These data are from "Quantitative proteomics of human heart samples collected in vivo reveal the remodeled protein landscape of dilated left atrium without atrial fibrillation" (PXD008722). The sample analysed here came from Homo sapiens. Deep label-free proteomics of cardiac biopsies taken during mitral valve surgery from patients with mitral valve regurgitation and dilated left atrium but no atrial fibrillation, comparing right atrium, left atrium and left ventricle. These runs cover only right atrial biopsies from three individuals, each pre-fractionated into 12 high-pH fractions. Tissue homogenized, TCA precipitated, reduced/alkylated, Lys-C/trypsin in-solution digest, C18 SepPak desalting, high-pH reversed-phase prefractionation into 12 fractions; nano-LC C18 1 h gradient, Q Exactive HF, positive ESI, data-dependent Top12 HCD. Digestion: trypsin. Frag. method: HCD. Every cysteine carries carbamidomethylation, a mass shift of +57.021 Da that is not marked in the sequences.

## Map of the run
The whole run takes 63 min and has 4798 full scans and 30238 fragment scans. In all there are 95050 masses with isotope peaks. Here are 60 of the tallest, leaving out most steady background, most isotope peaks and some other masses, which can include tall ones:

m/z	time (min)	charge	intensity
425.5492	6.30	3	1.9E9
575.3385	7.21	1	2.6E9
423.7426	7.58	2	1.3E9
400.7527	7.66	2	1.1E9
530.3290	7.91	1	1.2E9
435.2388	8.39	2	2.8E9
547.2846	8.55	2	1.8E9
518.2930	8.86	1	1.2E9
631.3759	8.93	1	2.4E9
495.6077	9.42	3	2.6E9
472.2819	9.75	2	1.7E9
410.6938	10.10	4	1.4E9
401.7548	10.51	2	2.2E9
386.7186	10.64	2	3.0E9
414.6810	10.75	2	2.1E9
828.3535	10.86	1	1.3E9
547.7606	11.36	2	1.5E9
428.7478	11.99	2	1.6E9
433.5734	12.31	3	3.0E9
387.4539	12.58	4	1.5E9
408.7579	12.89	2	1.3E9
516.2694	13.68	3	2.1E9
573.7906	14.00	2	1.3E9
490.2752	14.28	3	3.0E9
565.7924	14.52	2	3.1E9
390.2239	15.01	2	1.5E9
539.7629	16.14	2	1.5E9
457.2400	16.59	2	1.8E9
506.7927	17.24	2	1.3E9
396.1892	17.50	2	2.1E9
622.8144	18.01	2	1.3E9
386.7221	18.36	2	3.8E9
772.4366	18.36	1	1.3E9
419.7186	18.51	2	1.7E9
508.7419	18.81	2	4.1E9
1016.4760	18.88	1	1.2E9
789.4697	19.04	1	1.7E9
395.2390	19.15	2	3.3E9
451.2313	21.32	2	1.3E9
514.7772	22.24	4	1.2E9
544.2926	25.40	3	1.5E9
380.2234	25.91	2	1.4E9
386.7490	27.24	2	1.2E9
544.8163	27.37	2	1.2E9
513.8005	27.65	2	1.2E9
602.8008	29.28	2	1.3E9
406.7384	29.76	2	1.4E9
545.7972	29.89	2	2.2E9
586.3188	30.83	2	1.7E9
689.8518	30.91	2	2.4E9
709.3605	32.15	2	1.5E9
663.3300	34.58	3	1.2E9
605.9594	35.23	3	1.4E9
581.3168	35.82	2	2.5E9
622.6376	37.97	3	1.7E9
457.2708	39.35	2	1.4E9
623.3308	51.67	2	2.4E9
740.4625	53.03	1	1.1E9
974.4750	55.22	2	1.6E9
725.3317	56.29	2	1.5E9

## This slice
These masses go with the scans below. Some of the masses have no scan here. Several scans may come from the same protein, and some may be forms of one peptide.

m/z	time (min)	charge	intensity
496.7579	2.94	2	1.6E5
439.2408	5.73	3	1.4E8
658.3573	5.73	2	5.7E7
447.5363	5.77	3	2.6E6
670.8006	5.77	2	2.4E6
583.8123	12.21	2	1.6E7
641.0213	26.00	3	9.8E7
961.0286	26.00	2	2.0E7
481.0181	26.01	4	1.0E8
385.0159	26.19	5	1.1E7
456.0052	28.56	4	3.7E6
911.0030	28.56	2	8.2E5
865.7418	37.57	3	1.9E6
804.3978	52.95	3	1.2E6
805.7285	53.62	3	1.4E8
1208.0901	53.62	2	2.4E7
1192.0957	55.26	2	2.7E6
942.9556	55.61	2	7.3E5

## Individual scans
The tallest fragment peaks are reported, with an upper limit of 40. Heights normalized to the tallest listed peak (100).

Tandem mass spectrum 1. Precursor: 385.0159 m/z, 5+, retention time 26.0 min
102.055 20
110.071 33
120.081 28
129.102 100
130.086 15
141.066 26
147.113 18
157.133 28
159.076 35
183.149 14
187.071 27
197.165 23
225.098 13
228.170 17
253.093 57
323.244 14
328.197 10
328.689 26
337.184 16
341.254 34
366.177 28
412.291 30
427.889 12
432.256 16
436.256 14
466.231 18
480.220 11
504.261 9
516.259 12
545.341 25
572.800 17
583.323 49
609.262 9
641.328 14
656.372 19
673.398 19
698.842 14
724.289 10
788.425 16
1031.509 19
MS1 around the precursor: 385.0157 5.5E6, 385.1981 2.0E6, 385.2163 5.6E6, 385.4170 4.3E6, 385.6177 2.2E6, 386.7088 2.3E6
Shortlist:
1. KVLAIDHLNEDQLREK | almost certain
Protein: Troponin T, cardiac muscle (TNNT2, P45379)
Explained peaks: y(1) +K = 147.113, y(3) +RE = 432.256, y(4) +L = 545.341, y(5) +Q = 673.398, y(6) +D = 788.425, y(8) +NE = 1031.509, y(8)++ = 516.259, y(9)++ +L = 572.800, y(10)++ +H = 641.328, y(10)+++ = 427.889, y(11)++ +D = 698.842, y(11)+++ = 466.231, b(2) +KV = 228.170, b(3) +L = 341.254, b(4) +A = 412.291, y(1)-H2O = 129.102, y(1)-NH3 = 130.086, y(5)-NH3 = 656.372, y(5)-H2O++ = 328.197, y(5)-NH3++ = 328.689, b(3)-H2O = 323.244, internal-DH-CO = 225.098, internal-DH = 253.093, internal-IDH = 366.177, internal-DHLN = 480.220, immonium E = 102.055, immonium H = 110.071

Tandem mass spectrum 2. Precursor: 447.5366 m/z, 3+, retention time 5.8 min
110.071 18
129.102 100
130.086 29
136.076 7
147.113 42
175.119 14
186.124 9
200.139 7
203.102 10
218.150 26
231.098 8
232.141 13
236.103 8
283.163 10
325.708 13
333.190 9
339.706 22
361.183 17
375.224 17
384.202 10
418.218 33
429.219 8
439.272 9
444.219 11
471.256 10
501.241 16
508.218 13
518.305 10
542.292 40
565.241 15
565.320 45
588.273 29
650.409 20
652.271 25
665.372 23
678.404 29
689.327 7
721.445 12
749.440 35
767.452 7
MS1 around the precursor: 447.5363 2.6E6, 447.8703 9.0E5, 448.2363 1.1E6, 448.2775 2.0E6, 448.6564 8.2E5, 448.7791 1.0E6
Shortlist:
1. KNVEAM(+15.99)SGM(+15.99)EGR | almost certain
Protein: Troponin I, slow skeletal muscle (TNNI1, P19237)
Explained peaks: y(1) +R = 175.119, y(2) +G = 232.141, y(3) +E = 361.183, y(4) +M(+15.99) = 508.218, y(5) +G = 565.241, y(6) +S = 652.271, b(4) = 471.256, b(5) +A = 542.292, b(6) +M(+15.99) = 689.327, y(4)-CH4SO = 444.219, y(5)-CH4SO = 501.241, y(6)-CH4SO = 588.273

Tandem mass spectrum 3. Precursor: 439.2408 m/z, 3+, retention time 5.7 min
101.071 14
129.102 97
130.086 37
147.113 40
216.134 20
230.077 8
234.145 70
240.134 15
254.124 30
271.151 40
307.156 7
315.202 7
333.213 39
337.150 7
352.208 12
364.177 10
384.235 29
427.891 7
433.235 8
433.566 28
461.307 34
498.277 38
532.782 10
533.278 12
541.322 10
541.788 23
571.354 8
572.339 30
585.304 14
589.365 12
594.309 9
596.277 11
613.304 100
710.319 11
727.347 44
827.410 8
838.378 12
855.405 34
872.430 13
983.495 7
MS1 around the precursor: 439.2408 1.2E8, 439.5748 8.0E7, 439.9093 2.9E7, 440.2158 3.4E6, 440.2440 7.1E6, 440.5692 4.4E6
Shortlist:
1. NRINDNQKVSK | almost certain
Protein: Troponin T, cardiac muscle (TNNT2, P45379)
Explained peaks: y(1) +K = 147.113, y(2) +S = 234.145, y(3) +V = 333.213, y(4) +K = 461.307, y(5) +Q = 589.365, y(6)++ +N = 352.208, b(2) +NR = 271.151, b(3) +I = 384.235, b(4) +N = 498.277, b(5) +D = 613.304, b(5)++ = 307.156, b(6) +N = 727.347, b(6)++ = 364.177, b(7) +Q = 855.405, b(8) +K = 983.495, b(9)++ +V = 541.788, b(10)++ +S = 585.304, y(1)-H2O = 129.102, y(1)-NH3 = 130.086, y(2)-H2O = 216.134, y(3)-H2O = 315.202, y(5)-H2O = 571.354, y(5)-NH3 = 572.339, b(2)-NH3 = 254.124, b(5)-NH3 = 596.277, b(6)-NH3 = 710.319, b(7)-NH3 = 838.378, b(9)-H2O++ = 532.782, b(9)-NH3++ = 533.278, a(7) = 827.410, p-H2O+++ = 433.235, p-NH3+++ = 433.566, internal-ND = 230.077, immonium Q = 101.071

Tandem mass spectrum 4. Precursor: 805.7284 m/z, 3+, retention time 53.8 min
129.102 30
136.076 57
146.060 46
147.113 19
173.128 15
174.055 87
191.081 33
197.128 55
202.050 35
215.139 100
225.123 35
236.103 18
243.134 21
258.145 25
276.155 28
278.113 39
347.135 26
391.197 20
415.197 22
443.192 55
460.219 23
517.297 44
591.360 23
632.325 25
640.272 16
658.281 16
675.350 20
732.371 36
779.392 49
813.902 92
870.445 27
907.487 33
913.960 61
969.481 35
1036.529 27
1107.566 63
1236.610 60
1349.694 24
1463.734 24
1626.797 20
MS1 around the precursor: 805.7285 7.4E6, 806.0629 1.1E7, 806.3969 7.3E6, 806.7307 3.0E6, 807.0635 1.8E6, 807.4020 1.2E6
Shortlist:
1. ELW(+31.99)QSIYNLEAEKFDLQEK | highly likely
Protein: Troponin T, cardiac muscle (TNNT2, P45379)
Explained peaks: y(1) +K = 147.113, y(2) +E = 276.155, y(4) +LQ = 517.297, y(5) +D = 632.325, y(6) +F = 779.392, y(7) +K = 907.487, y(8) +E = 1036.529, y(9) +A = 1107.566, y(10) +E = 1236.610, y(11) +L = 1349.694, y(11)++ = 675.350, y(12) +N = 1463.734, y(12)++ = 732.371, y(13) +Y = 1626.797, y(13)++ = 813.902, y(14)++ +I = 870.445, y(15)++ +S = 913.960, b(2) +EL = 243.134, y(1)-H2O = 129.102, y(2)-H2O = 258.145, y(16)-NH3++ = 969.481, b(2)-H2O = 225.123, b(3)-H2O = 443.192, b(5)-H2O = 658.281, a(2) = 215.139, internal-YN = 278.113, internal-W(+31.99)Q = 347.135, internal-IYN = 391.197, internal-LW(+31.99)Q = 460.219, immonium Y = 136.076

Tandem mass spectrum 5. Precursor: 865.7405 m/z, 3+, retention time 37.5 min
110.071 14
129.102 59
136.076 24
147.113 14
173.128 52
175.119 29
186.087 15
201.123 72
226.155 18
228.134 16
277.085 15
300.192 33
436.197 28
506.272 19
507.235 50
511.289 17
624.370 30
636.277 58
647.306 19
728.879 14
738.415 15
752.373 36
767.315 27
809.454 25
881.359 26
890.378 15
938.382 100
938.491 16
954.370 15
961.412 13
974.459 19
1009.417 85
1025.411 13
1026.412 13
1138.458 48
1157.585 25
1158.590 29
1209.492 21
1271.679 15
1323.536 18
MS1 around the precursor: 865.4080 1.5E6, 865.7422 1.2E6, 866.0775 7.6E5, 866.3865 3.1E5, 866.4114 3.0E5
Shortlist:
1. SLVM(+15.99)EAPKGVEINAEAGNMEATCR with an M+2 precursor | highly likely
Protein: Delta-sarcoglycan (SGCD, Q92629)
Explained peaks: y(1) +R = 175.119, y(3) +TC = 436.197, y(4) +A = 507.235, y(5) +E = 636.277, y(6) +M = 767.315, y(7) +N = 881.359, y(8) +G = 938.382, y(9) +A = 1009.417, y(10) +E = 1138.458, y(11) +A = 1209.492, y(12) +N = 1323.536, b(2) +SL = 201.123, b(3) +V = 300.192, b(6) +M(+15.99)EA = 647.306, b(11) = 1157.585, a(2) = 173.128, internal-NA = 186.087, internal-PK = 226.155, internal-IN = 228.134, internal-M(+15.99)E = 277.085, internal-PKGVE = 511.289, internal-PKGVEI = 624.370, b(11) M+1 = 1158.590

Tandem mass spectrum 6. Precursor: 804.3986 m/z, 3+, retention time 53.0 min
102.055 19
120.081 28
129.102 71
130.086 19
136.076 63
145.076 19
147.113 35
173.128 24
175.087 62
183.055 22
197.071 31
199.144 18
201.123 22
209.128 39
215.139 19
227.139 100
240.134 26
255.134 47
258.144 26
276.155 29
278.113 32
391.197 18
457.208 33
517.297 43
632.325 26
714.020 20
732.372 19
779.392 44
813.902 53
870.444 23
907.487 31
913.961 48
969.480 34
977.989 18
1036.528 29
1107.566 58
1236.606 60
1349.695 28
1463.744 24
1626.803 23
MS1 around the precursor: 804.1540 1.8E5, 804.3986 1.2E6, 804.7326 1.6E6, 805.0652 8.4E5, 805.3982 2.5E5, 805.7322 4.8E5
Relative to scan 4, the neutral mass is about 3.99 Da lighter. Recurring here: that scan's y(10), y(11), y(12), y(12)++, y(13), y(13)++, y(14)++ and y(15)++.
Shortlist:
1. (+27.99)-ELWQSIYNLEAEKFDLQEK | more likely than not
Protein: Troponin T, cardiac muscle (TNNT2, P45379), if the peptide is right
Explained peaks: y(1) +K = 147.113, y(2) +E = 276.155, y(4) +LQ = 517.297, y(5) +D = 632.325, y(6) +F = 779.392, y(7) +K = 907.487, y(8) +E = 1036.528, y(9) +A = 1107.566, y(10) +E = 1236.606, y(11) +L = 1349.695, y(12) +N = 1463.744, y(12)++ = 732.372, y(13) +Y = 1626.803, y(13)++ = 813.902, y(14)++ +I = 870.444, y(15)++ +S = 913.961, y(16)++ +Q = 977.989, b(3) +(+27.99)-ELW = 457.208, y(1)-H2O = 129.102, y(1)-NH3 = 130.086, y(2)-H2O = 258.144, y(16)-NH3++ = 969.480, internal-SI-CO = 173.128, internal-SI = 201.123, internal-YN = 278.113, internal-IYN = 391.197, immonium E = 102.055, immonium F = 120.081, immonium Y = 136.076

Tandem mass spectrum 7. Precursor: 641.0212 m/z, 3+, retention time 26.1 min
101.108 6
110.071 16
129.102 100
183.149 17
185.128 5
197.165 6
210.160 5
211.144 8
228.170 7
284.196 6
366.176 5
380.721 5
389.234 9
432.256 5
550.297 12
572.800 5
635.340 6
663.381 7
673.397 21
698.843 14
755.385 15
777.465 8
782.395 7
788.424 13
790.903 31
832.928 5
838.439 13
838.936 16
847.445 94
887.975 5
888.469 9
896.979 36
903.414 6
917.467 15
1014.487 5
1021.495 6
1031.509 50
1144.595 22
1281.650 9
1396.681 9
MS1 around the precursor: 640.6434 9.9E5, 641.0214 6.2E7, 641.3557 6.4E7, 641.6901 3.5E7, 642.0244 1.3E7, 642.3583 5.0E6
The same neutral mass as scan 1, at another charge and at about the same time. The peaks in common include scan 1's b(2), y(3), y(5), y(6), y(8), y(9)++ and y(11)++.
Shortlist:
1. KVLAIDHLNEDQLREK | almost certain
Protein: Troponin T, cardiac muscle (TNNT2, P45379)
Explained peaks: y(3) +REK = 432.256, y(5) +QL = 673.397, y(6) +D = 788.424, y(7) +E = 917.467, y(8) +N = 1031.509, y(9) +L = 1144.595, y(9)++ = 572.800, y(10) +H = 1281.650, y(11) +D = 1396.681, y(11)++ = 698.843, y(12)++ +I = 755.385, y(13)++ +A = 790.903, y(14)++ +L = 847.445, y(15)++ +V = 896.979, b(2) +KV = 228.170, b(7) = 777.465, b(7)++ = 389.234, b(15)++ = 887.975, y(1)-H2O = 129.102, y(8)-NH3 = 1014.487, y(13)-NH3++ = 782.395, y(14)-H2O++ = 838.439, y(14)-NH3++ = 838.936, y(15)-NH3++ = 888.469, b(2)-H2O = 210.160, b(2)-NH3 = 211.144, b(7)-NH3++ = 380.721, a(1) = 101.108, p-NH3+++ = 635.340, internal-LA = 185.128, internal-VLA = 284.196, internal-IDH = 366.176, immonium H = 110.071

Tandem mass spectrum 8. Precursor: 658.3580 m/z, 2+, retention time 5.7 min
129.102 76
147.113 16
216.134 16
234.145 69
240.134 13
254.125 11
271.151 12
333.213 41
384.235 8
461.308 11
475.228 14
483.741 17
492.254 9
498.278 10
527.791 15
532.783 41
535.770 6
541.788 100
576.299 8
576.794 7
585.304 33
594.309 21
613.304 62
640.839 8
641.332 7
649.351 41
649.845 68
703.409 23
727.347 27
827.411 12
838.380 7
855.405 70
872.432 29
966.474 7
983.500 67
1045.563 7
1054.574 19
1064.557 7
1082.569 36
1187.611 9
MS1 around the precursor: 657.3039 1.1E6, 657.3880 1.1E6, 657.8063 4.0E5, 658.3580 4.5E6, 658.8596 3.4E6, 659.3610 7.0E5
Same neutral mass as scan 3, in a different charge state and at about the same time. Shared peaks include scan 3's b(7), b(8), b(9)++, b(10)++, y(1), y(2), y(3) and y(4).
Shortlist:
1. NRINDNQKVSK | almost certain
Protein: Troponin T, cardiac muscle (TNNT2, P45379)
Explained peaks: y(1) +K = 147.113, y(2) +S = 234.145, y(3) +V = 333.213, y(4) +K = 461.308, y(6) +NQ = 703.409, y(9) +IND = 1045.563, b(2) +NR = 271.151, b(3) +I = 384.235, b(4) +N = 498.278, b(5) +D = 613.304, b(6) +N = 727.347, b(7) +Q = 855.405, b(8) +K = 983.500, b(8)++ = 492.254, b(9) +V = 1082.569, b(9)++ = 541.788, b(10)++ +S = 585.304, y(1)-H2O = 129.102, y(2)-H2O = 216.134, b(2)-NH3 = 254.125, b(7)-NH3 = 838.380, b(8)-NH3 = 966.474, b(8)-NH3++ = 483.741, b(9)-H2O = 1064.557, b(9)-H2O++ = 532.783, b(10)-H2O++ = 576.299, b(10)-NH3++ = 576.794, a(7) = 827.411, a(9) = 1054.574, p-H2O++ = 649.351, p-NH3++ = 649.845

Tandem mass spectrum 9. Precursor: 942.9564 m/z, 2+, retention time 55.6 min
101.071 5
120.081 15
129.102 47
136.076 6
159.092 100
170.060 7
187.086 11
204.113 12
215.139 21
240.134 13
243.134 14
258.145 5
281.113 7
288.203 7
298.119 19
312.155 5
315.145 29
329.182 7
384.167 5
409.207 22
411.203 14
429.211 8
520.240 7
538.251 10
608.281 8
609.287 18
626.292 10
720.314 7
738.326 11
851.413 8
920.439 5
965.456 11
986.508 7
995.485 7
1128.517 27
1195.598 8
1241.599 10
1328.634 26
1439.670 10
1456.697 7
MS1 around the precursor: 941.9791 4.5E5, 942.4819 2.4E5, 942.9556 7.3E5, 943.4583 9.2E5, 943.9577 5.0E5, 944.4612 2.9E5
Shortlist:
1. ELWQSIYNLEAEKFD | almost certain
Protein: Troponin T, cardiac muscle (TNNT2, P45379)
Explained peaks: y(2) +FD = 281.113, y(3) +K = 409.207, y(4) +E = 538.251, y(5) +A = 609.287, y(6) +E = 738.326, y(7) +L = 851.413, y(8) +N = 965.456, y(9) +Y = 1128.517, y(10) +I = 1241.599, y(11) +S = 1328.634, y(12) +Q = 1456.697, b(2) +EL = 243.134, b(3) +W = 429.211, y(4)-H2O = 520.240, y(6)-H2O = 720.314, y(12)-NH3 = 1439.670, b(3)-H2O = 411.203, b(5)-H2O = 626.292, a(2) = 215.139, internal-EK-H2O = 240.134, internal-EK = 258.145, internal-WQ = 315.145, internal-QSI = 329.182, immonium Q = 101.071, immonium F = 120.081, immonium Y = 136.076, immonium W = 159.092

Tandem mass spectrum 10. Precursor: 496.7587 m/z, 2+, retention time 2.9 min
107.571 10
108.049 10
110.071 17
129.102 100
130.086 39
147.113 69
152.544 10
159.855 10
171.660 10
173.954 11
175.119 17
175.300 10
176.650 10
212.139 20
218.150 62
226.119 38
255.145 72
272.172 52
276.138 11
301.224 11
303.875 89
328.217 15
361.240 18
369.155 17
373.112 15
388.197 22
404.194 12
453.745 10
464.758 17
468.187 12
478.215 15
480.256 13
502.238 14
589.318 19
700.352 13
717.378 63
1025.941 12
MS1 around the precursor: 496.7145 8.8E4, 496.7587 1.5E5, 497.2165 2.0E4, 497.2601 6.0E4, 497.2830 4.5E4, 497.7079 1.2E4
Shortlist:
1. M(+15.99)KQELEAK | more likely than not
Explained peaks: y(1) +K = 147.113, y(2) +A = 218.150, y(5) +ELE = 589.318, y(6) +Q = 717.378, b(2) +M(+15.99)K = 276.138, b(3) +Q = 404.194, y(1)-H2O = 129.102, y(1)-NH3 = 130.086, y(6)-NH3 = 700.352, b(2)-CH4SO = 212.139, p-CH4SO++ = 464.758

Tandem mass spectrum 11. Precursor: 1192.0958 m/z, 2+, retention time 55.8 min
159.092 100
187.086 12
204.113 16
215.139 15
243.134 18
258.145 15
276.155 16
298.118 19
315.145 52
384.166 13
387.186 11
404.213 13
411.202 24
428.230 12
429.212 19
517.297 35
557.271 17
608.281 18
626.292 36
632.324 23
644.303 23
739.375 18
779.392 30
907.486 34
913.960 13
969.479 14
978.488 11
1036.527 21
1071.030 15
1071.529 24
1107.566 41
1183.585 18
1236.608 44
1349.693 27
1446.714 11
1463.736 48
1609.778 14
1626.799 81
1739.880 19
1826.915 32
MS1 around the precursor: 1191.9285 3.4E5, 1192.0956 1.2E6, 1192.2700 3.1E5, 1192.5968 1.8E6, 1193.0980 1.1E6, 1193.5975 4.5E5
Against scan 4, this peptide measures about 31.99 Da lighter. Recurring here: scan 4's y(7), y(8), y(9), y(10), y(11), y(12), y(13) and y(15)++.
Shortlist:
1. ELWQSIYNLEAEKFDLQEK | almost certain
Protein: Troponin T, cardiac muscle (TNNT2, P45379)
Explained peaks: y(2) +EK = 276.155, y(3) +Q = 404.213, y(4) +L = 517.297, y(5) +D = 632.324, y(6) +F = 779.392, y(7) +K = 907.486, y(8) +E = 1036.527, y(9) +A = 1107.566, y(10) +E = 1236.608, y(11) +L = 1349.693, y(12) +N = 1463.736, y(13) +Y = 1626.799, y(14) +I = 1739.880, y(15) +S = 1826.915, y(15)++ = 913.960, y(17)++ +WQ = 1071.030, b(2) +EL = 243.134, b(3) +W = 429.212, b(4) +Q = 557.271, b(5) +S = 644.303, y(2)-H2O = 258.145, y(3)-NH3 = 387.186, y(12)-NH3 = 1446.714, y(13)-NH3 = 1609.778, y(16)-NH3++ = 969.479, b(3)-H2O = 411.202, b(5)-H2O = 626.292, b(6)-H2O = 739.375, a(2) = 215.139, p-NH3++ = 1183.585, internal-WQ = 315.145, internal-LWQ = 428.230, immonium W = 159.092, y(17)++ M+1 = 1071.529

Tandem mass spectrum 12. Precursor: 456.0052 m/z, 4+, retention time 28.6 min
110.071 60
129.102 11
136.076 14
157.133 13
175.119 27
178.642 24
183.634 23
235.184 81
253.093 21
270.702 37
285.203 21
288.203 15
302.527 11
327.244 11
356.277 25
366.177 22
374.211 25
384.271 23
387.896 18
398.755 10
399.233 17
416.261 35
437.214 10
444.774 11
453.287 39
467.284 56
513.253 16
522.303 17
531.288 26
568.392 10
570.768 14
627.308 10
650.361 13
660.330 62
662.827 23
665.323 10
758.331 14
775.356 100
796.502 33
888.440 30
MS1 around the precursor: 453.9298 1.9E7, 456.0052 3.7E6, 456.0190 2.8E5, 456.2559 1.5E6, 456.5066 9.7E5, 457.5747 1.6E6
Shortlist:
1. RKVLAIDHLN(+0.98)EDQLR | almost certain
Protein: Troponin T, cardiac muscle (TNNT2, P45379)
Explained peaks: y(1) +R = 175.119, y(2) +L = 288.203, y(3) +Q = 416.261, y(4) +D = 531.288, y(5) +E = 660.330, y(6) +N(+0.98) = 775.356, y(7) +L = 888.440, y(8)++ +H = 513.253, y(9)++ +D = 570.768, y(10)++ +I = 627.308, y(11)++ +A = 662.827, b(2) +RK = 285.203, b(3) +V = 384.271, b(5) +LA = 568.392, b(7) +ID = 796.502, b(7)++ = 398.755, b(8)++ +H = 467.284, b(10)+++ +LN(+0.98) = 387.896, y(3)-NH3 = 399.233, y(6)-NH3 = 758.331, b(3)-H2O++ = 183.634, a(3) = 356.277, internal-DH = 253.093, internal-IDH = 366.177, internal-AIDH = 437.214, immonium H = 110.071

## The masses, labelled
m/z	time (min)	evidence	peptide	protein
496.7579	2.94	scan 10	M(+15.99)KQELEAK (uncertain)	-
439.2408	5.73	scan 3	NRINDNQKVSK	TNNT2
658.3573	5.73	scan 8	NRINDNQKVSK	TNNT2
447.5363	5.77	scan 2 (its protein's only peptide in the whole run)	KNVEAM(+15.99)SGM(+15.99)EGR	TNNI1 (rests on one peptide)
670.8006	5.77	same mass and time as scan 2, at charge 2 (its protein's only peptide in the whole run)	KNVEAM(+15.99)SGM(+15.99)EGR	TNNI1 (rests on one peptide)
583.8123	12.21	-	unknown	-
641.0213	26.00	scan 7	KVLAIDHLNEDQLREK	TNNT2
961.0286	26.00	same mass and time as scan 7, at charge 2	KVLAIDHLNEDQLREK	TNNT2
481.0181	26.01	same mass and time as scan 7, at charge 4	KVLAIDHLNEDQLREK	TNNT2
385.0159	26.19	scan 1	KVLAIDHLNEDQLREK	TNNT2
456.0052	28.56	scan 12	RKVLAIDHLN(+0.98)EDQLR	TNNT2
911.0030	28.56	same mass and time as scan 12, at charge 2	RKVLAIDHLN(+0.98)EDQLR	TNNT2
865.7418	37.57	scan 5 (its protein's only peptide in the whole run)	SLVM(+15.99)EAPKGVEINAEAGNMEATCR with an M+2 precursor	SGCD (rests on one peptide)
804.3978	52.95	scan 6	(+27.99)-ELWQSIYNLEAEKFDLQEK (uncertain)	TNNT2, if the peptide is right
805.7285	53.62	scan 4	ELW(+31.99)QSIYNLEAEKFDLQEK	TNNT2
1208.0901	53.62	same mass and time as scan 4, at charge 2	ELW(+31.99)QSIYNLEAEKFDLQEK	TNNT2
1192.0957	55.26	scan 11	ELWQSIYNLEAEKFDLQEK	TNNT2
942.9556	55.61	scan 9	ELWQSIYNLEAEKFD	TNNT2

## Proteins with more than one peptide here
- Scans 1, 3, 4, 7, 8, 9, 11 and 12: 5 peptides of Troponin T, cardiac muscle (TNNT2, P45379). These scans cover residues 226-242, 245-263 and 276-286 of its 298 residues. Scan 6 may belong here too.